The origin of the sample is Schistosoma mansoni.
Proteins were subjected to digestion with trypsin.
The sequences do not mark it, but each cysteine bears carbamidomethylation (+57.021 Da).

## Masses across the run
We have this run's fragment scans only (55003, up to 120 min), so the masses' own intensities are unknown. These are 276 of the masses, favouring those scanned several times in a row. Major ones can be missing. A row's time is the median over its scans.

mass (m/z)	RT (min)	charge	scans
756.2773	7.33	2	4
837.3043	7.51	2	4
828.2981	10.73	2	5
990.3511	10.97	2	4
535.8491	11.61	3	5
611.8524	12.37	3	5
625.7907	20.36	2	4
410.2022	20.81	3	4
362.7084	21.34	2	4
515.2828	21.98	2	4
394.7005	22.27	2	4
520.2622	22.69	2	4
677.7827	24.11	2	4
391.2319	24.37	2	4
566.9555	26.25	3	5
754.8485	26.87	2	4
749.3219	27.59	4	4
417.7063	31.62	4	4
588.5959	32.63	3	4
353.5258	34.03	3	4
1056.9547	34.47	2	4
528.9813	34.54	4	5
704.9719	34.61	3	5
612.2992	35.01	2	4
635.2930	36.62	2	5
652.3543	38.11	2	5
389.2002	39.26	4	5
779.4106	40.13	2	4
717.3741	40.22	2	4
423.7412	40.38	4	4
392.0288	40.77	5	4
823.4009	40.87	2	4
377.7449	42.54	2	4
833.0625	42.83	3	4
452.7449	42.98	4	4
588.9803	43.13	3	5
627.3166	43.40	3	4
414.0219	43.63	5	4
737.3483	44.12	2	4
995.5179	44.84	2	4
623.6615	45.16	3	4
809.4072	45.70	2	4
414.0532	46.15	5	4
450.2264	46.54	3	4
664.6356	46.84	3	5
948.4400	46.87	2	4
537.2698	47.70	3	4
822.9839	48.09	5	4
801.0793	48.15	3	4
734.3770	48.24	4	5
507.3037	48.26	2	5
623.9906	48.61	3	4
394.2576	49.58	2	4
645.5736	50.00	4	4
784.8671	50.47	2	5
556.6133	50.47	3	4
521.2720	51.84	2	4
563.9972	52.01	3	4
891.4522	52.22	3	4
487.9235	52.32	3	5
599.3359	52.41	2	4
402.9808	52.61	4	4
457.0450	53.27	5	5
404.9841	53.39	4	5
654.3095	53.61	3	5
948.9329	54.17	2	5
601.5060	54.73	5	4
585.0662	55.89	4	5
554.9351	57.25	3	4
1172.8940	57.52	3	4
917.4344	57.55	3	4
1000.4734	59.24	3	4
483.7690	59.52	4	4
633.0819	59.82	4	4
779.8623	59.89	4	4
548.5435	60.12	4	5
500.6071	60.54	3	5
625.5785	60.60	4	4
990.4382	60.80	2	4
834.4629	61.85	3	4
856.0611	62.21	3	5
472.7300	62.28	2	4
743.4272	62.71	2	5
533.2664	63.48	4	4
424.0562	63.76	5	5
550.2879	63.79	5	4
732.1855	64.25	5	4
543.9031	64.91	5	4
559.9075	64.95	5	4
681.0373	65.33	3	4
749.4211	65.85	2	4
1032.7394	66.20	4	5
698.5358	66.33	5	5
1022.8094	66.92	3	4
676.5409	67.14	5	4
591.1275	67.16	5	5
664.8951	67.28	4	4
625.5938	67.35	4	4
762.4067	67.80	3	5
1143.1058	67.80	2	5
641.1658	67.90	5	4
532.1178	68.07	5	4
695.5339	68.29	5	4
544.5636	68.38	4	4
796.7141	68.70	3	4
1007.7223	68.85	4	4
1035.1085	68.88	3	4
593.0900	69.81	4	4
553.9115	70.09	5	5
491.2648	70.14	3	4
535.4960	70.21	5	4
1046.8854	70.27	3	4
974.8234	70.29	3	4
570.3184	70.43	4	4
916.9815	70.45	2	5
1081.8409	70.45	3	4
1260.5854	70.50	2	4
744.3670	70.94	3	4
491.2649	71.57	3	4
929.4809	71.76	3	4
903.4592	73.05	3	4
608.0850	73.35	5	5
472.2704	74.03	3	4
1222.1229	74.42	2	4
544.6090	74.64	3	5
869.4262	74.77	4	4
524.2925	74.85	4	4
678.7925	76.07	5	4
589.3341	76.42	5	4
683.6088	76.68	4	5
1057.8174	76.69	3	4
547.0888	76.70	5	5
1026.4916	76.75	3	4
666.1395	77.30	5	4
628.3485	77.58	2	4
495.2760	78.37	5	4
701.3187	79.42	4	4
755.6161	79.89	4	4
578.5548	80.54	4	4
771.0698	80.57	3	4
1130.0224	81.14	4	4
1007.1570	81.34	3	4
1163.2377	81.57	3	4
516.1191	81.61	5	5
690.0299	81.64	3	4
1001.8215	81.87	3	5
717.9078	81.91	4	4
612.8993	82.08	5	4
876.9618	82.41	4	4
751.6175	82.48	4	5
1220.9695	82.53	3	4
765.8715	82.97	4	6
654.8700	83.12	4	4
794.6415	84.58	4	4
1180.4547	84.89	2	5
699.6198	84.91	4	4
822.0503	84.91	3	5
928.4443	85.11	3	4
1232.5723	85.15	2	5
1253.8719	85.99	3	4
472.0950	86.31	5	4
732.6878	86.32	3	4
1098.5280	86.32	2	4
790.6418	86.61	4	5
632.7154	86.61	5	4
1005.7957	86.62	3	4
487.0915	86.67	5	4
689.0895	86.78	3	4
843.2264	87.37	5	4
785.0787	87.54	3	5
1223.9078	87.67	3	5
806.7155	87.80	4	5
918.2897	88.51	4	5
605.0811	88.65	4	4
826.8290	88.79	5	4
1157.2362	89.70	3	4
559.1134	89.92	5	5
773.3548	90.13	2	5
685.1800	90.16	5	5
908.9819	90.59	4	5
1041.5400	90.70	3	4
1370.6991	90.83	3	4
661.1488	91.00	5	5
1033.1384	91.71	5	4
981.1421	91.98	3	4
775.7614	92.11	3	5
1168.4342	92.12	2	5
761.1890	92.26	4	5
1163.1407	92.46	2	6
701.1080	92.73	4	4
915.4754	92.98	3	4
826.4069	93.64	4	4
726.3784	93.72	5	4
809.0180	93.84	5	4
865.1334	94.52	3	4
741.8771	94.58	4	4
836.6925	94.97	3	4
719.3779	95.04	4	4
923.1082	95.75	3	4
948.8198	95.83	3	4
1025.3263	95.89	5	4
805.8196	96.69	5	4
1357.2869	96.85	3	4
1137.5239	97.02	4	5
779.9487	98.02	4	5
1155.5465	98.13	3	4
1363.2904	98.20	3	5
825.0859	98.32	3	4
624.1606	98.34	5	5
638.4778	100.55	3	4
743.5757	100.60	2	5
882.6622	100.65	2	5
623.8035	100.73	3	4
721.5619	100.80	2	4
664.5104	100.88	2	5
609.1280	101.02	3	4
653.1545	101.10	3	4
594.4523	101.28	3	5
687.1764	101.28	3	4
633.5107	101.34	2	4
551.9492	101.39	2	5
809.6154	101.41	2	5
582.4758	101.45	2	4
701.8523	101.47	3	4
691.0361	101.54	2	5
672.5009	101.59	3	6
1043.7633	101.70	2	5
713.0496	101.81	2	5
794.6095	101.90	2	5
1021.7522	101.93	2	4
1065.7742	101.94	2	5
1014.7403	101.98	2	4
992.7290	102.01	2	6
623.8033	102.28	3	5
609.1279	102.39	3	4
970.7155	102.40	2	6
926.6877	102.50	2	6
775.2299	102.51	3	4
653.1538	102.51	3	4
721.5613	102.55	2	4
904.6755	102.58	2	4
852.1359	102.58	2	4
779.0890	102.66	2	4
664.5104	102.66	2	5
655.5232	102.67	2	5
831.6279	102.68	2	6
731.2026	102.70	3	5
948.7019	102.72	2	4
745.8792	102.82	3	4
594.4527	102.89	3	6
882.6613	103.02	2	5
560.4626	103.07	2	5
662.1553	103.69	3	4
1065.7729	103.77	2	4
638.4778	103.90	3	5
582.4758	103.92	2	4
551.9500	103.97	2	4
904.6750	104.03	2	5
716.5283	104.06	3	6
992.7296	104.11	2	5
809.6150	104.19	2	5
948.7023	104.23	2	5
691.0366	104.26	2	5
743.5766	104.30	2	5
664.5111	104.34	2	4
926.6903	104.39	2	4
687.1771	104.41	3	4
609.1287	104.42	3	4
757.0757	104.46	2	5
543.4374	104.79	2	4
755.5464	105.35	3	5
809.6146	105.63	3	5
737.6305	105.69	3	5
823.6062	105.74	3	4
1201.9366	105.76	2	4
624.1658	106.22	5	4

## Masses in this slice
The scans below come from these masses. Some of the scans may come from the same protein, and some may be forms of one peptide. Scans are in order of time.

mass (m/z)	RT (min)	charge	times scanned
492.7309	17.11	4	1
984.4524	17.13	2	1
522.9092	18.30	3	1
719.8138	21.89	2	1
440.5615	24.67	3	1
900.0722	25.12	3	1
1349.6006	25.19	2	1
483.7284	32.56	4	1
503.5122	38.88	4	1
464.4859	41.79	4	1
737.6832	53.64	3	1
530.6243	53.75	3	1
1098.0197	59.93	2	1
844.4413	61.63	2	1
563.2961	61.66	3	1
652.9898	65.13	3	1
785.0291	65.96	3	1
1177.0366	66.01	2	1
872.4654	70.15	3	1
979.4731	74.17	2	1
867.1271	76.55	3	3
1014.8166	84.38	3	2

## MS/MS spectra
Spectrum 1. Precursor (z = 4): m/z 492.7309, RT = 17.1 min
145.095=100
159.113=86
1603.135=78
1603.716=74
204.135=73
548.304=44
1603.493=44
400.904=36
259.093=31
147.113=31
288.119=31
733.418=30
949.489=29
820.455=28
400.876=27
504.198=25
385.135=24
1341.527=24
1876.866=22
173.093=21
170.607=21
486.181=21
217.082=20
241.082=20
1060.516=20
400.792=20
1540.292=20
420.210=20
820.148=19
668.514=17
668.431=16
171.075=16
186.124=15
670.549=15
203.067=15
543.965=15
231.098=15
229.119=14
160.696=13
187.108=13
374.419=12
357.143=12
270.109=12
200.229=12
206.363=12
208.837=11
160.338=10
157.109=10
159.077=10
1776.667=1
Sequence: TADSEASVEEESGKKSEGK
Confidence: very high
Protein: HATPase_c domain-containing protein (A0A5K4FAB9)
Ion assignments: 147.113 = y_1 | 204.135 = y_2 | 420.210 = y_4 | 548.304 = y_5 | 733.418 = y_7 | 820.455 = y_8 | 949.489 = y_9 | 173.093 = b_2 | 288.119 = b_3 | 504.198 = b_5 | 186.124 = y_2-H2O | 187.108 = y_2-NH3 | 1060.516 = y_10-H2O | 270.109 = b_3-H2O | 357.143 = b_4-H2O | 486.181 = b_5-H2O | 145.095 = a_2

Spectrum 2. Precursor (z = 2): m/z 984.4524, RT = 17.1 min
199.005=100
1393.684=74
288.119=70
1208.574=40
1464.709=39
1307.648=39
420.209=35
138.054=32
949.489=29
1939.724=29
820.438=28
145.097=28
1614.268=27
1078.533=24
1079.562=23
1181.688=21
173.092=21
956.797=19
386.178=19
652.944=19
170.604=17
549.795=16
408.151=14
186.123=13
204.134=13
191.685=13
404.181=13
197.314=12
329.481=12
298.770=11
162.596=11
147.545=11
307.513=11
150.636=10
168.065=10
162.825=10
Same neutral mass as scan 1, at another charge and at about the same time. Shared peaks include that scan's b_2, b_3, y_2, y_4, y_8 and y_9.
Sequence: TADSEASVEEESGKKSEGK
Confidence: very high
Protein: HATPase_c domain-containing protein (A0A5K4FAB9)
Ion assignments: 204.134 = y_2 | 420.209 = y_4 | 820.438 = y_8 | 949.489 = y_9 | 1078.533 = y_10 | 1393.684 = y_13 | 1464.709 = y_14 | 173.092 = b_2 | 288.119 = b_3 | 186.123 = y_2-H2O | 145.097 = a_2

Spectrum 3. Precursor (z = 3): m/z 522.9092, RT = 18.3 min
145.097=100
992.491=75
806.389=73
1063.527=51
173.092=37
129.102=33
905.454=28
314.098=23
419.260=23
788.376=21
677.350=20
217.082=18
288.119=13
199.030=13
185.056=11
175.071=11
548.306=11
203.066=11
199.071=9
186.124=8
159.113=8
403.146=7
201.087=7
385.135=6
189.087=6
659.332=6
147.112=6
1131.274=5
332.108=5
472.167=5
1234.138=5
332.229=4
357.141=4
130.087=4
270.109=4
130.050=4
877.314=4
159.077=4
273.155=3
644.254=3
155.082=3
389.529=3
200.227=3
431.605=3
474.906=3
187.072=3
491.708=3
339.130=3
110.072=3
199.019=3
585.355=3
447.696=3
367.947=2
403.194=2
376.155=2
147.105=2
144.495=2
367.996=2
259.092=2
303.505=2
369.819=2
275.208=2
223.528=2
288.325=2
Relative to scan 2, the neutral mass is about 401.18 Da lighter. Shared peaks include that scan's b_2 and b_3. Shifted by that mass: that scan's y_8 to 419.260 (y_4 here), y_9 to 548.306 (y_5 here), y_10 to 677.350 (y_6 here), y_13 to 992.491 (y_9 here), y_14 to 1063.527 (y_10 here).
Sequence: TADSEASVEEESGKK
Confidence: very high
Protein: HATPase_c domain-containing protein (A0A5K4FAB9)
Ion assignments: 147.112 = y_1 | 275.208 = y_2 | 332.229 = y_3 | 419.260 = y_4 | 548.306 = y_5 | 677.350 = y_6 | 806.389 = y_7 | 905.454 = y_8 | 992.491 = y_9 | 1063.527 = y_10 | 173.092 = b_2 | 288.119 = b_3 | 129.102 = y_1-H2O | 130.087 = y_1-NH3 | 659.332 = y_6-H2O | 788.376 = y_7-H2O | 155.082 = b_2-H2O | 270.109 = b_3-H2O | 357.141 = b_4-H2O | 644.254 = b_7-H2O | 145.097 = a_2 | 159.077 = internal AS | 175.071 = internal DS-CO | 185.056 = internal DS-H2O | 186.124 = internal GK | 187.072 = internal AD | 189.087 = internal SE-CO | 199.071 = internal SE-H2O | 201.087 = internal EA | 203.066 = internal DS | 217.082 = internal SE | 259.092 = internal EE | 273.155 = internal SGK | 314.098 = internal DSE-H2O | 332.108 = internal DSE | 403.146 = internal ADSE

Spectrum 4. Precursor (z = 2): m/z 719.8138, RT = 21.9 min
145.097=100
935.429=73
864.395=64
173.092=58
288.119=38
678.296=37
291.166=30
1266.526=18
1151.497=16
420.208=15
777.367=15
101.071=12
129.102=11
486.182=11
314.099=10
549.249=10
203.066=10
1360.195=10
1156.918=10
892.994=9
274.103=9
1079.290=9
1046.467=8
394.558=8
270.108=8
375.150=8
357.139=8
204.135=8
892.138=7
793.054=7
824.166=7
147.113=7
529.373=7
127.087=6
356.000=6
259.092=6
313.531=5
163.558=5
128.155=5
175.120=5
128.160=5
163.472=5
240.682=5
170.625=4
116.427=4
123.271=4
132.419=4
Against scan 3, the neutral mass is about 128.09 Da lighter. Recurring here: scan 3's b_2, b_3 and y_1. Shifted by that mass: that scan's y_3 to 204.135 (y_2 here), y_4 to 291.166 (y_3 here), y_5 to 420.208 (y_4 here), y_6 to 549.249 (y_5 here), y_7 to 678.296 (y_6 here).
Sequence: TADSEASVEEESGK
Confidence: very high
Protein: HATPase_c domain-containing protein (A0A5K4FAB9)
Ion assignments: 147.113 = y_1 | 204.135 = y_2 | 291.166 = y_3 | 420.208 = y_4 | 549.249 = y_5 | 678.296 = y_6 | 777.367 = y_7 | 864.395 = y_8 | 935.429 = y_9 | 1151.497 = y_11 | 1266.526 = y_12 | 173.092 = b_2 | 288.119 = b_3 | 375.150 = b_4 | 129.102 = y_1-H2O | 1046.467 = y_10-H2O | 270.108 = b_3-H2O | 357.139 = b_4-H2O | 486.182 = b_5-H2O | 145.097 = a_2 | 203.066 = internal DS | 259.092 = internal EE | 274.103 = internal ADS

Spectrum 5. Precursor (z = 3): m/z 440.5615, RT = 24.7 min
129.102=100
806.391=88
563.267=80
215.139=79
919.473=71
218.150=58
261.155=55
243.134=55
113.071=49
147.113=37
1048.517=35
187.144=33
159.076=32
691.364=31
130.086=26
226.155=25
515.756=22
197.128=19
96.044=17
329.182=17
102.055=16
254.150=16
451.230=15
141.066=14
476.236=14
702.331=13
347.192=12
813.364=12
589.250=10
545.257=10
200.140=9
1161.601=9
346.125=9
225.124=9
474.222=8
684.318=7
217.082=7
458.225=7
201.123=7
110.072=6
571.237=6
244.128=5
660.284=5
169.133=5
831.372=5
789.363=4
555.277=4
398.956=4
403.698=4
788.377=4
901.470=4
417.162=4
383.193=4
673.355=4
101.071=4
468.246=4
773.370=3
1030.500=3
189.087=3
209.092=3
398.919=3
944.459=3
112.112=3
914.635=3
Sequence: GTIELDKSEEAK
Confidence: very high
Protein: HATPase_c domain-containing protein (A0A5K4FAB9)
Ion assignments: 147.113 = y_1 | 218.150 = y_2 | 347.192 = y_3 | 476.236 = y_4 | 563.267 = y_5 | 691.364 = y_6 | 806.391 = y_7 | 403.698 = y_7 2+ | 919.473 = y_8 | 1048.517 = y_9 | 1161.601 = y_10 | 159.076 = b_2 | 129.102 = y_1-H2O | 130.086 = y_1-NH3 | 200.140 = y_2-H2O | 201.123 = y_2-NH3 | 329.182 = y_3-H2O | 458.225 = y_4-H2O | 545.257 = y_5-H2O | 673.355 = y_6-H2O | 788.377 = y_7-H2O | 789.363 = y_7-NH3 | 901.470 = y_8-H2O | 1030.500 = y_9-H2O | 515.756 = y_9-H2O 2+ | 141.066 = b_2-H2O | 254.150 = b_3-H2O | 383.193 = b_4-H2O | 187.144 = internal TI-CO | 189.087 = internal SE-CO | 197.128 = internal TI-H2O | 215.139 = internal TI | 217.082 = internal SE | 225.124 = internal IE-H2O | 243.134 = internal IE | 244.128 = internal DK | 346.125 = internal SEE | 417.162 = internal SEEA | 474.222 = internal KSEE | 102.055 = E immonium

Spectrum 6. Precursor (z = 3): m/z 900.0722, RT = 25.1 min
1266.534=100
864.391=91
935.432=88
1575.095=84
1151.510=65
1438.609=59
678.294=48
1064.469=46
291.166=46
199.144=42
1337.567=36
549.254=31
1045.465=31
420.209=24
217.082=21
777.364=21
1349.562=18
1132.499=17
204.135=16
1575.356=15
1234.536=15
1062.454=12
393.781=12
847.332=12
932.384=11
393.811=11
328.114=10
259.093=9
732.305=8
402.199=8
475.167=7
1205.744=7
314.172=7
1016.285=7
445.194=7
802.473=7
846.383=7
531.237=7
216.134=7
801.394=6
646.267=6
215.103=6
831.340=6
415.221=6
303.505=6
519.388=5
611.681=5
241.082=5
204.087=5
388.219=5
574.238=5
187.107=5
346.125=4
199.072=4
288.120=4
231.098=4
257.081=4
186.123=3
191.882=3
Compared with scan 4, this peptide measures about 1259.58 Da heavier. Recurring here: scan 4's y_4, y_5, y_6, y_7, y_8, y_9, y_11 and y_12.
Sequence: VVDTEEKEDSKTADSEASVEEESGK
Confidence: very high
Protein: HATPase_c domain-containing protein (A0A5K4FAB9)
Ion assignments: 204.135 = y_2 | 291.166 = y_3 | 420.209 = y_4 | 549.254 = y_5 | 678.294 = y_6 | 777.364 = y_7 | 864.391 = y_8 | 935.432 = y_9 | 1064.469 = y_10 | 1151.510 = y_11 | 1266.534 = y_12 | 1337.567 = y_13 | 1438.609 = y_14 | 199.144 = b_2 | 314.172 = b_3 | 415.221 = b_4 | 801.394 = b_7 | 1045.465 = b_9 | 1132.499 = b_10 | 186.123 = y_2-H2O | 187.107 = y_2-NH3 | 402.199 = y_4-H2O | 531.237 = y_5-H2O | 846.383 = y_8-H2O | 199.072 = internal DT-H2O | 215.103 = internal VD | 216.134 = internal SK | 217.082 = internal DT | 231.098 = internal TE | 241.082 = internal EE-H2O | 259.093 = internal EE | 288.120 = internal TAD | 328.114 = internal DTE-H2O | 346.125 = internal DTE | 388.219 = internal SKTA | 445.194 = internal VDTE | 475.167 = internal DTEE

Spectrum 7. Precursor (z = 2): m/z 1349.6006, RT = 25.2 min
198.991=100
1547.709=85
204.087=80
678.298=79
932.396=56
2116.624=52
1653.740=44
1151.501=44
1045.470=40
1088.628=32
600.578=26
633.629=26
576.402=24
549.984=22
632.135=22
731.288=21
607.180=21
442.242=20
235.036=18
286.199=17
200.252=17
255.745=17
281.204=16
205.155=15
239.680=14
Same neutral mass as scan 6, in a different charge state and at about the same time. The peaks in common include scan 6's b_9, y_6 and y_11.
Sequence: VVDTEEKEDSKTADSEASVEEESGK
Confidence: low
Protein: HATPase_c domain-containing protein (A0A5K4FAB9), if the peptide is right
Ion assignments: 678.298 = y_6 | 1151.501 = y_11 | 1653.740 = y_16 | 1045.470 = b_9 | 1547.709 = b_14

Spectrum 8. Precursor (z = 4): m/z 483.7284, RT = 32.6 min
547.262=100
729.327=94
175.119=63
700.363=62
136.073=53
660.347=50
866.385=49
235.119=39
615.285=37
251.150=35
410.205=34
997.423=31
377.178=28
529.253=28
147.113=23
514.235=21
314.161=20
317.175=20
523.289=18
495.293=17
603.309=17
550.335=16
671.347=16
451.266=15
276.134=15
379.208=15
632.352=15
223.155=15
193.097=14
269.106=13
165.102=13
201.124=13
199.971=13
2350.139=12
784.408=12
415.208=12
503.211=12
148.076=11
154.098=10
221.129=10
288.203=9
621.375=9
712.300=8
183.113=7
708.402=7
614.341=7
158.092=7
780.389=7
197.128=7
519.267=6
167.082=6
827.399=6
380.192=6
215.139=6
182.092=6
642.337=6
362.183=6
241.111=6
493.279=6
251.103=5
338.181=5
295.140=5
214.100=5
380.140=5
Sequence: HPPTNIFQMHNTHSDR
Confidence: very high
Protein: HATPase_c domain-containing protein (A0A5K4FAB9)
Ion assignments: 175.119 = y_1 | 377.178 = y_3 | 514.235 = y_4 | 615.285 = y_5 | 729.327 = y_6 | 866.385 = y_7 | 997.423 = y_8 | 235.119 = b_2 | 547.262 = b_5 | 660.347 = b_6 | 158.092 = y_1-NH3 | 712.300 = y_6-NH3 | 314.161 = b_3-H2O | 415.208 = b_4-H2O | 529.253 = b_5-H2O | 642.337 = b_6-H2O | 519.267 = a_5 | 632.352 = a_6 | 241.111 = internal MH-CO | 269.106 = internal MH | 276.134 = internal FQ | 410.205 = internal PPTN | 523.289 = internal PPTNI
Apparently also in the isolation window: HLELQKPGEELR/3 at m/z 483.60, with 251.150 = b_2 | 288.203 = y_2 | 380.192 = b_3 | 493.279 = b_4 | 603.309 = y_5 | 700.363 = y_6

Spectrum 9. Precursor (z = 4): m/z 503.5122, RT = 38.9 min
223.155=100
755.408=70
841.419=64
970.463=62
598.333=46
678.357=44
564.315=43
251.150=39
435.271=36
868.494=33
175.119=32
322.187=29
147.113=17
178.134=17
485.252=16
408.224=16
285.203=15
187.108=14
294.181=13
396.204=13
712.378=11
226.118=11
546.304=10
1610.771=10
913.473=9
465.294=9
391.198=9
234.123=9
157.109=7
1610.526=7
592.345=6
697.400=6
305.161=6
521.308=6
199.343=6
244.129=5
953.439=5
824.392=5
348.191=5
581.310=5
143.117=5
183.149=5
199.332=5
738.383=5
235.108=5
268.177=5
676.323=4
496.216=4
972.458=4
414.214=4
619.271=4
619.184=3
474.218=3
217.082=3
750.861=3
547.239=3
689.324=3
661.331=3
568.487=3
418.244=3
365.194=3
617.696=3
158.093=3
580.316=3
Sequence: RKPTDVTDKEYNELFR
Confidence: very high
Protein: HATPase_c domain-containing protein (A0A5K4FAB9)
Ion assignments: 175.119 = y_1 | 322.187 = y_2 | 435.271 = y_3 | 564.315 = y_4 | 678.357 = y_5 | 841.419 = y_6 | 970.463 = y_7 | 285.203 = b_2 | 598.333 = b_5 | 697.400 = b_6 | 913.473 = b_8 | 305.161 = b_8 3+ | 157.109 = y_1-H2O | 158.093 = y_1-NH3 | 418.244 = y_3-NH3 | 546.304 = y_4-H2O | 661.331 = y_5-NH3 | 824.392 = y_6-NH3 | 953.439 = y_7-NH3 | 268.177 = b_2-NH3 | 465.294 = b_4-H2O | 580.316 = b_5-H2O | 581.310 = b_5-NH3 | 217.082 = internal TD | 244.129 = internal DK | 474.218 = internal TDKE
Apparently also in the isolation window: HIYAINFK/2 at m/z 503.28, with 147.113 = y_1 | 251.150 = b_2 | 294.181 = y_2 | 408.224 = y_3 | 414.214 = b_3 | 485.252 = b_4 | 521.308 = y_4 | 592.345 = y_5 | 712.378 = b_6 | 755.408 = y_6 | 868.494 = y_7

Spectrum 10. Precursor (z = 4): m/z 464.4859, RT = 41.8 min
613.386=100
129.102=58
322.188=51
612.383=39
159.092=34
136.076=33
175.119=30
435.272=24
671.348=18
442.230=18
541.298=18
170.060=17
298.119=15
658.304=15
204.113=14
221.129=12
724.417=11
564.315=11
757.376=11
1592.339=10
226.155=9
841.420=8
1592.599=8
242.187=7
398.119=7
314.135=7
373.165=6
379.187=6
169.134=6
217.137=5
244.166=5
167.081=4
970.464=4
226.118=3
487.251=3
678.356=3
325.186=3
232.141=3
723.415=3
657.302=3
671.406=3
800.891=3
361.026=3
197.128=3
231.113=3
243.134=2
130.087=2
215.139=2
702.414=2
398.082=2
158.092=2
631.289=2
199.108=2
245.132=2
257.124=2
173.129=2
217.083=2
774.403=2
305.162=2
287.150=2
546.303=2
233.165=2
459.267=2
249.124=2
Against scan 9, this peptide measures about 156.11 Da lighter. Shared peaks include scan 9's y_1, y_2, y_3, y_4, y_5, y_6 and y_7. Shifted by that mass: that scan's b_5 to 442.230 (b_4 here), b_6 to 541.298 (b_5 here), b_8 to 757.376 (b_7 here).
Sequence: KPTDVTDKEYNELFR
Confidence: very high
Protein: HATPase_c domain-containing protein (A0A5K4FAB9)
Ion assignments: 175.119 = y_1 | 322.188 = y_2 | 435.272 = y_3 | 564.315 = y_4 | 678.356 = y_5 | 841.420 = y_6 | 970.464 = y_7 | 226.155 = b_2 | 442.230 = b_4 | 541.298 = b_5 | 757.376 = b_7 | 379.187 = b_7 2+ | 158.092 = y_1-NH3 | 305.162 = y_2-NH3 | 546.303 = y_4-H2O | 314.135 = internal PTD | 136.076 = Y immonium

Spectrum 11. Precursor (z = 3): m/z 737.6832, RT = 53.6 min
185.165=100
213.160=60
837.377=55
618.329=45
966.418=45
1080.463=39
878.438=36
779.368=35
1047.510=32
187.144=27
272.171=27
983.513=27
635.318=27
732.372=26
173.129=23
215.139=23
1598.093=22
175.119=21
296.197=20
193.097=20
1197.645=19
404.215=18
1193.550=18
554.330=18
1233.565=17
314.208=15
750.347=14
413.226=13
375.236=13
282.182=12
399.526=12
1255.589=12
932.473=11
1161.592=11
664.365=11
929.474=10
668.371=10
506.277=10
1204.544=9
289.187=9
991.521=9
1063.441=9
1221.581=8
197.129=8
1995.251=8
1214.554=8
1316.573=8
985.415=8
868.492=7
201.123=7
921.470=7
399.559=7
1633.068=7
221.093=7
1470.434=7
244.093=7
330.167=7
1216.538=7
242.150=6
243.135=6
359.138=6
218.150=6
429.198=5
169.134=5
Sequence: VLSLTNNEM(ox)LNESDEMSIR
Confidence: very high
Protein: HATPase_c domain-containing protein (A0A5K4FAB9)
Ion assignments: 175.119 = y_1 | 375.236 = y_3 | 506.277 = y_4 | 635.318 = y_5 | 750.347 = y_6 | 837.377 = y_7 | 966.418 = y_8 | 1080.463 = y_9 | 1193.550 = y_10 | 213.160 = b_2 | 1063.441 = y_9-NH3 | 282.182 = b_3-H2O | 185.165 = a_2 | 296.197 = internal LSL-H2O | 314.208 = internal LSL
Apparently also in the isolation window: LGEHNIDVLEGNEQFINAAK/3 at m/z 737.71, with 218.150 = y_2 | 289.187 = y_3 | 779.368 = b_7 | 878.438 = b_8 | 991.521 = b_9

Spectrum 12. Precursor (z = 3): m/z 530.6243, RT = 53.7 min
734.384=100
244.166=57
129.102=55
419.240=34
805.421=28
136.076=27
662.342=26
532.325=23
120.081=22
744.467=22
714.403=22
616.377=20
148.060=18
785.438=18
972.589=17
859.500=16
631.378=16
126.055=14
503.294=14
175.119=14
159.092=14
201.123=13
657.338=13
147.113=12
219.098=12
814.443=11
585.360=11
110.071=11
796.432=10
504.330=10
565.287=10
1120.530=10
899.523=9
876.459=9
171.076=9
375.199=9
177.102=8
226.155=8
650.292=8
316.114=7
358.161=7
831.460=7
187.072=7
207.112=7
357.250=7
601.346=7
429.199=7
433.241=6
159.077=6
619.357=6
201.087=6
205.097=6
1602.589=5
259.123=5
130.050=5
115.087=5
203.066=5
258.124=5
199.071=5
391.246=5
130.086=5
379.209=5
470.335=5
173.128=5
Sequence: RVYISDAAEDLLPK
Confidence: very high
Protein: HATPase_c domain-containing protein (A0A5K4FAB9)
Ion assignments: 147.113 = y_1 | 244.166 = y_2 | 357.250 = y_3 | 470.335 = y_4 | 585.360 = y_5 | 714.403 = y_6 | 785.438 = y_7 | 419.240 = b_3 | 532.325 = b_4 | 619.357 = b_5 | 734.384 = b_6 | 805.421 = b_7 | 876.459 = b_8 | 1120.530 = b_10 | 129.102 = y_1-H2O | 130.086 = y_1-NH3 | 226.155 = y_2-H2O | 120.081 = b_2-NH3 2+ | 601.346 = b_5-H2O | 391.246 = a_3 | 504.330 = a_4 | 159.077 = internal DA-CO | 173.128 = internal IS-CO | 187.072 = internal DA | 201.087 = internal AE | 201.123 = internal IS | 203.066 = internal SD | 316.114 = internal AED | 358.161 = internal EDL | 429.199 = internal AEDL | 136.076 = Y immonium

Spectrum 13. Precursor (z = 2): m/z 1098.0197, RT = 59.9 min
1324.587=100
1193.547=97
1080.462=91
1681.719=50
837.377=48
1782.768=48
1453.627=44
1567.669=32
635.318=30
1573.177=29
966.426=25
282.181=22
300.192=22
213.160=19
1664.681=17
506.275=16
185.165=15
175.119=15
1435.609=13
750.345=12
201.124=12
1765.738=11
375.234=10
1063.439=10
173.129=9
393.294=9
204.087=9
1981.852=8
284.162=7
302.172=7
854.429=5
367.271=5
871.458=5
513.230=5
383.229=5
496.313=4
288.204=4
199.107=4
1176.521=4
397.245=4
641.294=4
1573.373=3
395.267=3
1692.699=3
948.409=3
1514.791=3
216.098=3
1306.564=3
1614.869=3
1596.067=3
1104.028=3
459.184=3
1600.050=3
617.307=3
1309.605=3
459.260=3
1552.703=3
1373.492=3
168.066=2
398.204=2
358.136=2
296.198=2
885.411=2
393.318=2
Relative to scan 11, this peptide measures about 16.00 Da lighter. Shared peaks include that scan's y_3, y_4, y_5, y_6, y_7, y_8, y_9 and y_10.
Sequence: VLSLTNNEMLNESDEMSIR
Confidence: very high
Protein: HATPase_c domain-containing protein (A0A5K4FAB9)
Ion assignments: 175.119 = y_1 | 288.204 = y_2 | 375.234 = y_3 | 506.275 = y_4 | 635.318 = y_5 | 750.345 = y_6 | 837.377 = y_7 | 966.426 = y_8 | 1080.462 = y_9 | 1193.547 = y_10 | 1324.587 = y_11 | 1453.627 = y_12 | 1567.669 = y_13 | 1681.719 = y_14 | 1782.768 = y_15 | 213.160 = b_2 | 300.192 = b_3 | 871.458 = b_8 | 617.307 = y_5-H2O | 1063.439 = y_9-NH3 | 1176.521 = y_10-NH3 | 1435.609 = y_12-H2O | 1664.681 = y_14-NH3 | 1765.738 = y_15-NH3 | 282.181 = b_3-H2O | 395.267 = b_4-H2O | 496.313 = b_5-H2O | 854.429 = b_8-NH3 | 185.165 = a_2 | 173.129 = internal LS-CO | 201.124 = internal LS | 216.098 = internal TN | 284.162 = internal SLT-H2O | 302.172 = internal SLT | 358.136 = internal NNE | 459.184 = internal TNNE

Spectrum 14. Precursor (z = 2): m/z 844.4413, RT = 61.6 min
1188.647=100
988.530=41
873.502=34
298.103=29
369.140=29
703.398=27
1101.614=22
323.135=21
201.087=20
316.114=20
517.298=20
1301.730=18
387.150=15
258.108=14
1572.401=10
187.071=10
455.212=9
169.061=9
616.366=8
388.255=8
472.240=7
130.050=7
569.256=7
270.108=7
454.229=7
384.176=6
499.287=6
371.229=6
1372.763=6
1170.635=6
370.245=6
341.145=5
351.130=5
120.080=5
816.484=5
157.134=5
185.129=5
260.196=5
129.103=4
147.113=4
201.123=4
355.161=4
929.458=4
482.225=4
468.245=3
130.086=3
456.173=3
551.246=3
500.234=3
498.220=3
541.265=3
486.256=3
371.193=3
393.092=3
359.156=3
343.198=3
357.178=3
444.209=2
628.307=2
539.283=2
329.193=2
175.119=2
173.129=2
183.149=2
Sequence: EGEAISLDGLSVEQLK
Confidence: very high
Protein: HATPase_c domain-containing protein (A0A5K4FAB9)
Ion assignments: 147.113 = y_1 | 260.196 = y_2 | 388.255 = y_3 | 517.298 = y_4 | 616.366 = y_5 | 703.398 = y_6 | 816.484 = y_7 | 873.502 = y_8 | 988.530 = y_9 | 1101.614 = y_10 | 1188.647 = y_11 | 1301.730 = y_12 | 1372.763 = y_13 | 187.071 = b_2 | 316.114 = b_3 | 387.150 = b_4 | 500.234 = b_5 | 129.103 = y_1-H2O | 130.086 = y_1-NH3 | 370.245 = y_3-H2O | 371.229 = y_3-NH3 | 499.287 = y_4-H2O | 486.256 = y_9-NH3 2+ | 1170.635 = y_11-H2O | 169.061 = b_2-H2O | 298.103 = b_3-H2O | 369.140 = b_4-H2O | 482.225 = b_5-H2O | 569.256 = b_6-H2O | 359.156 = a_4 | 472.240 = a_5 | 157.134 = internal AI-CO | 173.129 = internal IS-CO | 185.129 = internal AI | 201.087 = internal EA | 201.123 = internal IS | 258.108 = internal EQ | 357.178 = internal VEQ | 371.193 = internal EQL | 444.209 = internal SVEQ

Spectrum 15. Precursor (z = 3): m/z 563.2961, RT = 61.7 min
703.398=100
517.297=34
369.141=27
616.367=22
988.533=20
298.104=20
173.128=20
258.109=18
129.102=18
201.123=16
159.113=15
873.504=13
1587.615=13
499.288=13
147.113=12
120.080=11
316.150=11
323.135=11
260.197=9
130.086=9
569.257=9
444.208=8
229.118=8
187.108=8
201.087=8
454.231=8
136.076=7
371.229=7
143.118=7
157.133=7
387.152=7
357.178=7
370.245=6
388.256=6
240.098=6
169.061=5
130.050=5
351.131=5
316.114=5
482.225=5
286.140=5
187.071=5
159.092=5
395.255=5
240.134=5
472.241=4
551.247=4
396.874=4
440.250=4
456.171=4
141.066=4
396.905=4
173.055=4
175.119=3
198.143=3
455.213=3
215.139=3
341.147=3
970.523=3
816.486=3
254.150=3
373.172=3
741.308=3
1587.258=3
Same neutral mass as scan 14, at another charge and at about the same time. The peaks in common include scan 14's y_2, y_3, y_4, y_5, y_6, y_7, y_8 and y_9.
Sequence: EGEAISLDGLSVEQLK
Confidence: very high
Protein: HATPase_c domain-containing protein (A0A5K4FAB9)
Ion assignments: 147.113 = y_1 | 260.197 = y_2 | 388.256 = y_3 | 517.297 = y_4 | 616.367 = y_5 | 703.398 = y_6 | 816.486 = y_7 | 873.504 = y_8 | 988.533 = y_9 | 187.071 = b_2 | 316.114 = b_3 | 387.152 = b_4 | 129.102 = y_1-H2O | 130.086 = y_1-NH3 | 370.245 = y_3-H2O | 371.229 = y_3-NH3 | 499.288 = y_4-H2O | 970.523 = y_9-H2O | 169.061 = b_2-H2O | 298.104 = b_3-H2O | 369.141 = b_4-H2O | 482.225 = b_5-H2O | 569.257 = b_6-H2O | 159.113 = internal SV-CO | 173.055 = internal DG | 173.128 = internal IS-CO | 187.108 = internal SV | 201.087 = internal EA | 201.123 = internal IS | 229.118 = internal LD | 240.098 = internal EQ-H2O | 258.109 = internal EQ | 286.140 = internal LDG | 316.150 = internal SLD | 357.178 = internal VEQ | 373.172 = internal SLDG | 444.208 = internal SVEQ

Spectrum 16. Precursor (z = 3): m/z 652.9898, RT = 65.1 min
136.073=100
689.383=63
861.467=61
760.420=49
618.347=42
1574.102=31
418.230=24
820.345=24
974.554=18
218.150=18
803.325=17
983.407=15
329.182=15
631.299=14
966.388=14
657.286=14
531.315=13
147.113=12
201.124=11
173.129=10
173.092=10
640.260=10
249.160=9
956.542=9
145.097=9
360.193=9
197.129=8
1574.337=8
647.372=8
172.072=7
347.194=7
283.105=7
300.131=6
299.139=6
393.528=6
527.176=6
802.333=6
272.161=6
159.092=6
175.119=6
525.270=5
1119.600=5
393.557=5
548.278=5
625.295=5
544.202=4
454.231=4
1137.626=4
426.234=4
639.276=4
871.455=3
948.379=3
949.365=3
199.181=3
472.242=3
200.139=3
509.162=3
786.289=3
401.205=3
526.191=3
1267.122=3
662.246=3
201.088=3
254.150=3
Sequence: NGQEDIYYLTAASIAEAK
Confidence: very high
Protein: HATPase_c domain-containing protein (A0A5K4FAB9)
Ion assignments: 147.113 = y_1 | 218.150 = y_2 | 347.194 = y_3 | 418.230 = y_4 | 531.315 = y_5 | 618.347 = y_6 | 689.383 = y_7 | 760.420 = y_8 | 861.467 = y_9 | 974.554 = y_10 | 1137.626 = y_11 | 172.072 = b_2 | 300.131 = b_3 | 544.202 = b_5 | 657.286 = b_6 | 820.345 = b_7 | 983.407 = b_8 | 200.139 = y_2-H2O | 201.124 = y_2-NH3 | 329.182 = y_3-H2O | 401.205 = y_4-NH3 | 956.542 = y_10-H2O | 1119.600 = y_11-H2O | 283.105 = b_3-NH3 | 526.191 = b_5-H2O | 527.176 = b_5-NH3 | 639.276 = b_6-H2O | 640.260 = b_6-NH3 | 802.333 = b_7-H2O | 803.325 = b_7-NH3 | 966.388 = b_8-NH3 | 145.097 = internal TA-CO | 173.092 = internal TA | 201.088 = internal AE | 254.150 = internal ASI-H2O | 272.161 = internal ASI

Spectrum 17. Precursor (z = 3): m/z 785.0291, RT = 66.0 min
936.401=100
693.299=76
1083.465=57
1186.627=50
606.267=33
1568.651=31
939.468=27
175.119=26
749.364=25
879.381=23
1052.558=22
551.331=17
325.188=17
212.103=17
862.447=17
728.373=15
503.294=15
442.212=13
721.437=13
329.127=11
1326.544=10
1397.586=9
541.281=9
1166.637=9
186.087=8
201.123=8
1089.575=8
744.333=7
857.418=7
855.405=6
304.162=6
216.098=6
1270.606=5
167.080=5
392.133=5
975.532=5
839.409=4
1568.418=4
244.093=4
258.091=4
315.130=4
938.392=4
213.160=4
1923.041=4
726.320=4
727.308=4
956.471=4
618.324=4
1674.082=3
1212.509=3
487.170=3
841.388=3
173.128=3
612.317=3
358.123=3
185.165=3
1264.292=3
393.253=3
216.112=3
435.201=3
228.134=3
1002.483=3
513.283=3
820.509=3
Sequence: LSNTPCALVANEFGWSGNMER
Confidence: very high
Protein: HATPase_c domain-containing protein (A0A5K4FAB9)
Ion assignments: 175.119 = y_1 | 304.162 = y_2 | 435.201 = y_3 | 606.267 = y_5 | 693.299 = y_6 | 879.381 = y_7 | 936.401 = y_8 | 1083.465 = y_9 | 1212.509 = y_10 | 1326.544 = y_11 | 1397.586 = y_12 | 201.123 = b_2 | 744.333 = b_7 | 857.418 = b_8 | 1270.606 = b_12 | 726.320 = b_7-H2O | 727.308 = b_7-NH3 | 839.409 = b_8-H2O | 939.468 = b_9-NH3 | 173.128 = a_2 | 185.165 = internal LV-CO | 186.087 = internal AN | 213.160 = internal LV | 216.098 = internal NT | 244.093 = internal NE | 258.091 = internal PC | 315.130 = internal ANE | 329.127 = internal PCA | 442.212 = internal PCAL | 541.281 = internal PCALV | 612.317 = internal PCALVA
Apparently also in the isolation window: IYVHTNPNILPNLIMDQVTR/3 at m/z 784.42, with 503.294 = y_4 | 513.283 = b_4 | 618.324 = y_5 | 728.373 = b_6 | 749.364 = y_6 | 862.447 = y_7 | 975.532 = y_8 | 1052.558 = b_9 | 1089.575 = y_9 | 1186.627 = y_10

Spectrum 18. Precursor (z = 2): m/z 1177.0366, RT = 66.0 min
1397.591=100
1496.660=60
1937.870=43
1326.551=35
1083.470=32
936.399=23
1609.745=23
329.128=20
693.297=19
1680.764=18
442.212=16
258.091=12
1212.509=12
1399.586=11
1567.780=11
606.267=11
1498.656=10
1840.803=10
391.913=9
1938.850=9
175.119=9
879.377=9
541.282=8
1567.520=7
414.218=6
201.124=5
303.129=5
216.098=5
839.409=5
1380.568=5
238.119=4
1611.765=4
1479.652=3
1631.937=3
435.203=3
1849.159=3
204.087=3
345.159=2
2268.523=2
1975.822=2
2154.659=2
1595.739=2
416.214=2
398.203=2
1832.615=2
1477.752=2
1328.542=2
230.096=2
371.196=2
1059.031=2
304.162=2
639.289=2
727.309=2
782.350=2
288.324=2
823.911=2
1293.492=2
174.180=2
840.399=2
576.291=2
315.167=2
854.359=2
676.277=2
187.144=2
The same neutral mass as scan 17, in a different charge state and at about the same time. The peaks in common include scan 17's y_5, y_6, y_7, y_8, y_9, y_10, y_11 and y_12.
Sequence: LSNTPCALVANEFGWSGNMER
Confidence: very high
Protein: HATPase_c domain-containing protein (A0A5K4FAB9)
Ion assignments: 175.119 = y_1 | 304.162 = y_2 | 435.203 = y_3 | 606.267 = y_5 | 693.297 = y_6 | 879.377 = y_7 | 936.399 = y_8 | 1083.470 = y_9 | 1212.509 = y_10 | 1326.551 = y_11 | 1397.591 = y_12 | 1496.660 = y_13 | 1609.745 = y_14 | 1680.764 = y_15 | 1840.803 = y_16 | 1937.870 = y_17 | 201.124 = b_2 | 315.167 = b_3 | 416.214 = b_4 | 676.277 = y_6-NH3 | 1380.568 = y_12-NH3 | 398.203 = b_4-H2O | 727.309 = b_7-NH3 | 839.409 = b_8-H2O | 840.399 = b_8-NH3 | 216.098 = internal NT | 230.096 = internal PC-CO | 258.091 = internal PC | 303.129 = internal SNT | 329.128 = internal PCA | 345.159 = internal CAL | 442.212 = internal PCAL | 541.282 = internal PCALV

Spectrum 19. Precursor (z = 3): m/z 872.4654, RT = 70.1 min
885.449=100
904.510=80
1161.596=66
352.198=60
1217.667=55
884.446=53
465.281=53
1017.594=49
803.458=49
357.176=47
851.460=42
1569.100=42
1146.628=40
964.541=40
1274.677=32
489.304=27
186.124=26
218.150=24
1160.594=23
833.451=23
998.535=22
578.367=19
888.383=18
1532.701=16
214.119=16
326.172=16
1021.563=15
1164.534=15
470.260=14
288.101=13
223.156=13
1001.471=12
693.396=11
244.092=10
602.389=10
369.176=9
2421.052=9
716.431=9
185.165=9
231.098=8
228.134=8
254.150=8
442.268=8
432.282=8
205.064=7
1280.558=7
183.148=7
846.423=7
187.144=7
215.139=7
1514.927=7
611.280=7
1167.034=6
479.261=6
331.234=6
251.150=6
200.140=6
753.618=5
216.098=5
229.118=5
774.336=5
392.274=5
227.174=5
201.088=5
Sequence: TLHIIDTGIGM(ox)TEAELTSNLGTIAK
Confidence: high
Protein: HATPase_c domain-containing protein (A0A5K4FAB9)
Ion assignments: 218.150 = y_2 | 331.234 = y_3 | 432.282 = y_4 | 489.304 = y_5 | 602.389 = y_6 | 716.431 = y_7 | 803.458 = y_8 | 904.510 = y_9 | 1017.594 = y_10 | 1146.628 = y_11 | 1217.667 = y_12 | 215.139 = b_2 | 352.198 = b_3 | 465.281 = b_4 | 578.367 = b_5 | 693.396 = b_6 | 851.460 = b_8 | 964.541 = b_9 | 1021.563 = b_10 | 200.140 = y_2-H2O | 833.451 = b_8-H2O | 187.144 = a_2 | 201.088 = internal EA | 205.064 = internal GM(ox) | 223.156 = internal LH-CO | 227.174 = internal II | 228.134 = internal NL | 231.098 = internal TE | 251.150 = internal LH | 479.261 = internal HIID
Apparently also in the isolation window: LDQLIYIPLPDEASR/2 at m/z 871.97, with 229.118 = b_2 | 357.176 = b_3 | 470.260 = b_4 | 884.446 = y_8 | 1160.594 = y_10

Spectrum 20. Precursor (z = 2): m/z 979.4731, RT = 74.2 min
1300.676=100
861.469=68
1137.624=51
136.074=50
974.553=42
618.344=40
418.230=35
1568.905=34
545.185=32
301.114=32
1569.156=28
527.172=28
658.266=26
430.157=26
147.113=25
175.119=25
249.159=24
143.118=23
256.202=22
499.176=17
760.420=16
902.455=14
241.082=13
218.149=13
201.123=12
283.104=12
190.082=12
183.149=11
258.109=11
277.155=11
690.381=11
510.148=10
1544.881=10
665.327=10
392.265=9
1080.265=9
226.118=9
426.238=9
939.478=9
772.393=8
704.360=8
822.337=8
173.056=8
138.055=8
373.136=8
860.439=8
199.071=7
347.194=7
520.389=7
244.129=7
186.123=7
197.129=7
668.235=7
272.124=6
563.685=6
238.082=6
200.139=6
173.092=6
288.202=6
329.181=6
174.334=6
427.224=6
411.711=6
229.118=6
Against scan 16, the neutral mass is about 0.98 Da heavier. Recurring here: that scan's y_2, y_3, y_4, y_6, y_8, y_9, y_10 and y_11. Moved by the same mass: scan 16's b_2 to 173.056, b_3 to 301.114, b_5 to 545.185, b_6 to 658.266.
Sequence: N(deam)GQEDIYYLTAASIAEAK
Confidence: very high
Protein: HATPase_c domain-containing protein (A0A5K4FAB9)
Ion assignments: 147.113 = y_1 | 218.149 = y_2 | 347.194 = y_3 | 418.230 = y_4 | 618.344 = y_6 | 760.420 = y_8 | 861.469 = y_9 | 974.553 = y_10 | 1137.624 = y_11 | 1300.676 = y_12 | 173.056 = b_2 | 301.114 = b_3 | 430.157 = b_4 | 545.185 = b_5 | 658.266 = b_6 | 200.139 = y_2-H2O | 201.123 = y_2-NH3 | 329.181 = y_3-H2O | 283.104 = b_3-H2O | 527.172 = b_5-H2O | 173.092 = internal TA | 226.118 = internal TAA-H2O | 229.118 = internal DI | 244.129 = internal TAA | 249.159 = internal IY-CO | 258.109 = internal QE | 272.124 = internal AEA | 277.155 = internal IY | 373.136 = internal QED | 136.074 = Y immonium

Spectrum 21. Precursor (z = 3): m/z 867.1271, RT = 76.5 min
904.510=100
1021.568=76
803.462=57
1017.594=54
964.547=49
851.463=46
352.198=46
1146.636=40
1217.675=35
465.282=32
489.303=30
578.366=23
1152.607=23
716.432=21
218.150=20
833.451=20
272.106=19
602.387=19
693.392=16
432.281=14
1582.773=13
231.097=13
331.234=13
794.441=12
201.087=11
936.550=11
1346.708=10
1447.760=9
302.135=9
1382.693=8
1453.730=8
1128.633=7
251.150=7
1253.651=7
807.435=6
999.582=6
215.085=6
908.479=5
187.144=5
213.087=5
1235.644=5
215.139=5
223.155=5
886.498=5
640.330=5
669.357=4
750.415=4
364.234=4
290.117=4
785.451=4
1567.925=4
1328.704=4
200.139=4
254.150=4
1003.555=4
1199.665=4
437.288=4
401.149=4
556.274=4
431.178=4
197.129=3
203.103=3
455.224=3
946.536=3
Relative to scan 19, the neutral mass is about 16.01 Da lighter. Shared peaks include that scan's y_5, y_6, y_7, y_8, y_9, y_10, y_11 and y_12.
Sequence: TLHIIDTGIGMTEAELTSNLGTIAK
Confidence: very high
Protein: HATPase_c domain-containing protein (A0A5K4FAB9)
Ion assignments: 218.150 = y_2 | 331.234 = y_3 | 432.281 = y_4 | 489.303 = y_5 | 602.387 = y_6 | 716.432 = y_7 | 803.462 = y_8 | 904.510 = y_9 | 1017.594 = y_10 | 1146.636 = y_11 | 1217.675 = y_12 | 1346.708 = y_13 | 1447.760 = y_14 | 215.139 = b_2 | 352.198 = b_3 | 465.282 = b_4 | 578.366 = b_5 | 693.392 = b_6 | 794.441 = b_7 | 851.463 = b_8 | 964.547 = b_9 | 1021.568 = b_10 | 1152.607 = b_11 | 1253.651 = b_12 | 1382.693 = b_13 | 1453.730 = b_14 | 1582.773 = b_15 | 200.139 = y_2-H2O | 785.451 = y_8-H2O | 886.498 = y_9-H2O | 999.582 = y_10-H2O | 1128.633 = y_11-H2O | 1199.665 = y_12-H2O | 1328.704 = y_13-H2O | 197.129 = b_2-H2O | 833.451 = b_8-H2O | 946.536 = b_9-H2O | 1003.555 = b_10-H2O | 1235.644 = b_12-H2O | 187.144 = a_2 | 437.288 = a_4 | 936.550 = a_9 | 201.087 = internal EA | 203.103 = internal TE-CO | 213.087 = internal TE-H2O | 223.155 = internal LH-CO | 231.097 = internal TE | 251.150 = internal LH | 272.106 = internal GMT-H2O | 290.117 = internal GMT | 302.135 = internal TEA | 364.234 = internal LHI | 431.178 = internal TEAE

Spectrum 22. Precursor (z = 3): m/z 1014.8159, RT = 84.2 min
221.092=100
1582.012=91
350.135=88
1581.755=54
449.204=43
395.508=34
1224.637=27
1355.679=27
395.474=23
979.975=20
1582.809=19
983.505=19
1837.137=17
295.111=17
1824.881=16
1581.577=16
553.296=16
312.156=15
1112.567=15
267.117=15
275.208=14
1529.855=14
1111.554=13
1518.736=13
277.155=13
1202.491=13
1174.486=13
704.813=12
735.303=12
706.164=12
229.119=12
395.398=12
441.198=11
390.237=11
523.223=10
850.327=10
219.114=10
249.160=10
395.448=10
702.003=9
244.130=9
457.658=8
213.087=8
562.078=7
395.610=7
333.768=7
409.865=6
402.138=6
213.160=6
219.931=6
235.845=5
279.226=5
Sequence: GYEVIYMIDPVDEYMLQSLTEYDKK
Confidence: very high
Protein: HATPase_c domain-containing protein (A0A5K4FAB9)
Ion assignments: 275.208 = y_2 | 390.237 = y_3 | 553.296 = y_4 | 277.155 = y_4 2+ | 983.505 = y_8 | 1111.554 = y_9 | 1224.637 = y_10 | 1355.679 = y_11 | 1518.736 = y_12 | 979.975 = y_16 2+ | 221.092 = b_2 | 350.135 = b_3 | 449.204 = b_4 | 213.087 = internal DP | 213.160 = internal VI | 229.119 = internal EV | 244.130 = internal DK | 267.117 = internal YM-CO | 295.111 = internal YM | 312.156 = internal DPV | 441.198 = internal PVDE | 523.223 = internal YMID | 735.303 = internal PVDEYM

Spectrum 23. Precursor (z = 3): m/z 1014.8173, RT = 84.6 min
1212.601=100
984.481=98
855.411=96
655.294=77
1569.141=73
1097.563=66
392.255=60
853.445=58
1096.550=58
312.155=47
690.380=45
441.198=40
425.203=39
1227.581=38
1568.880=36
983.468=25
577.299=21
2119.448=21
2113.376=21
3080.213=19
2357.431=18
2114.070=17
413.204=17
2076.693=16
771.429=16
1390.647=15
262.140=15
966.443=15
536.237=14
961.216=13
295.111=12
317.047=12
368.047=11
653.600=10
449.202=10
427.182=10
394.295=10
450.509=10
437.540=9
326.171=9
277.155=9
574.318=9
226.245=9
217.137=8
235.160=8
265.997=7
Sequence: KGYEVIYMIDPVDEYMLQSLTEYDK
Confidence: very high
Protein: HATPase_c domain-containing protein (A0A5K4FAB9)
Ion assignments: 262.140 = y_2 | 425.203 = y_3 | 655.294 = y_5 | 855.411 = y_7 | 983.468 = y_8 | 1096.550 = y_9 | 1227.581 = y_10 | 1390.647 = y_11 | 577.299 = b_5 | 690.380 = b_6 | 853.445 = b_7 | 984.481 = b_8 | 1097.563 = b_9 | 1212.601 = b_10 | 536.237 = y_4-H2O | 966.443 = y_8-NH3 | 277.155 = internal IY | 295.111 = internal YM | 312.155 = internal DPV | 326.171 = internal IDP | 427.182 = internal DPVD | 441.198 = internal PVDE | 449.202 = internal GYEV

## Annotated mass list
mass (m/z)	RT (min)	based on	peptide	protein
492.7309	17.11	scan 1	TADSEASVEEESGKKSEGK	HATPase_c domain-containing protein (A0A5K4FAB9)
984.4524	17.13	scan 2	TADSEASVEEESGKKSEGK	HATPase_c domain-containing protein (A0A5K4FAB9)
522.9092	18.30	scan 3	TADSEASVEEESGKK	HATPase_c domain-containing protein (A0A5K4FAB9)
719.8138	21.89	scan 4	TADSEASVEEESGK	HATPase_c domain-containing protein (A0A5K4FAB9)
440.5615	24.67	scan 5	GTIELDKSEEAK	HATPase_c domain-containing protein (A0A5K4FAB9)
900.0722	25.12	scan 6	VVDTEEKEDSKTADSEASVEEESGK	HATPase_c domain-containing protein (A0A5K4FAB9)
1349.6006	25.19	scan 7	VVDTEEKEDSKTADSEASVEEESGK (uncertain)	HATPase_c domain-containing protein (A0A5K4FAB9), if the peptide is right
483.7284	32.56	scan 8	HPPTNIFQMHNTHSDR	HATPase_c domain-containing protein (A0A5K4FAB9)
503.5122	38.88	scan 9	RKPTDVTDKEYNELFR	HATPase_c domain-containing protein (A0A5K4FAB9)
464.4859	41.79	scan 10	KPTDVTDKEYNELFR	HATPase_c domain-containing protein (A0A5K4FAB9)
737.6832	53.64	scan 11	VLSLTNNEM(ox)LNESDEMSIR	HATPase_c domain-containing protein (A0A5K4FAB9)
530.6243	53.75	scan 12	RVYISDAAEDLLPK	HATPase_c domain-containing protein (A0A5K4FAB9)
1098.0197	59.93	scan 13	VLSLTNNEMLNESDEMSIR	HATPase_c domain-containing protein (A0A5K4FAB9)
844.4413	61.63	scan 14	EGEAISLDGLSVEQLK	HATPase_c domain-containing protein (A0A5K4FAB9)
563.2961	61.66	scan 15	EGEAISLDGLSVEQLK	HATPase_c domain-containing protein (A0A5K4FAB9)
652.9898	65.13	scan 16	NGQEDIYYLTAASIAEAK	HATPase_c domain-containing protein (A0A5K4FAB9)
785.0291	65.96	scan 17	LSNTPCALVANEFGWSGNMER	HATPase_c domain-containing protein (A0A5K4FAB9)
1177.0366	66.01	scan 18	LSNTPCALVANEFGWSGNMER	HATPase_c domain-containing protein (A0A5K4FAB9)
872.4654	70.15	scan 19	TLHIIDTGIGM(ox)TEAELTSNLGTIAK	HATPase_c domain-containing protein (A0A5K4FAB9)
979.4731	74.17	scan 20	N(deam)GQEDIYYLTAASIAEAK	HATPase_c domain-containing protein (A0A5K4FAB9)
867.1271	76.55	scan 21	TLHIIDTGIGMTEAELTSNLGTIAK	HATPase_c domain-containing protein (A0A5K4FAB9)
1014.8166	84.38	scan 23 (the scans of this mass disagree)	KGYEVIYMIDPVDEYMLQSLTEYDK	HATPase_c domain-containing protein (A0A5K4FAB9)

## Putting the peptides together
- Scans 1, 2, 3, 4, 5, 6, 8, 9, 10, 11, 12, 13, 14, 15, 16, 17, 18, 19, 20, 21, 22 and 23: 16 peptides of HATPase_c domain-containing protein (A0A5K4FAB9). These scans cover residues 52-67, 117-135, 144-168, 289-318, 339-354, 386-401, 408-421, 525-542, 553-578, 586-597 and 631-651 of its 2600 residues. Scan 7 may belong here too.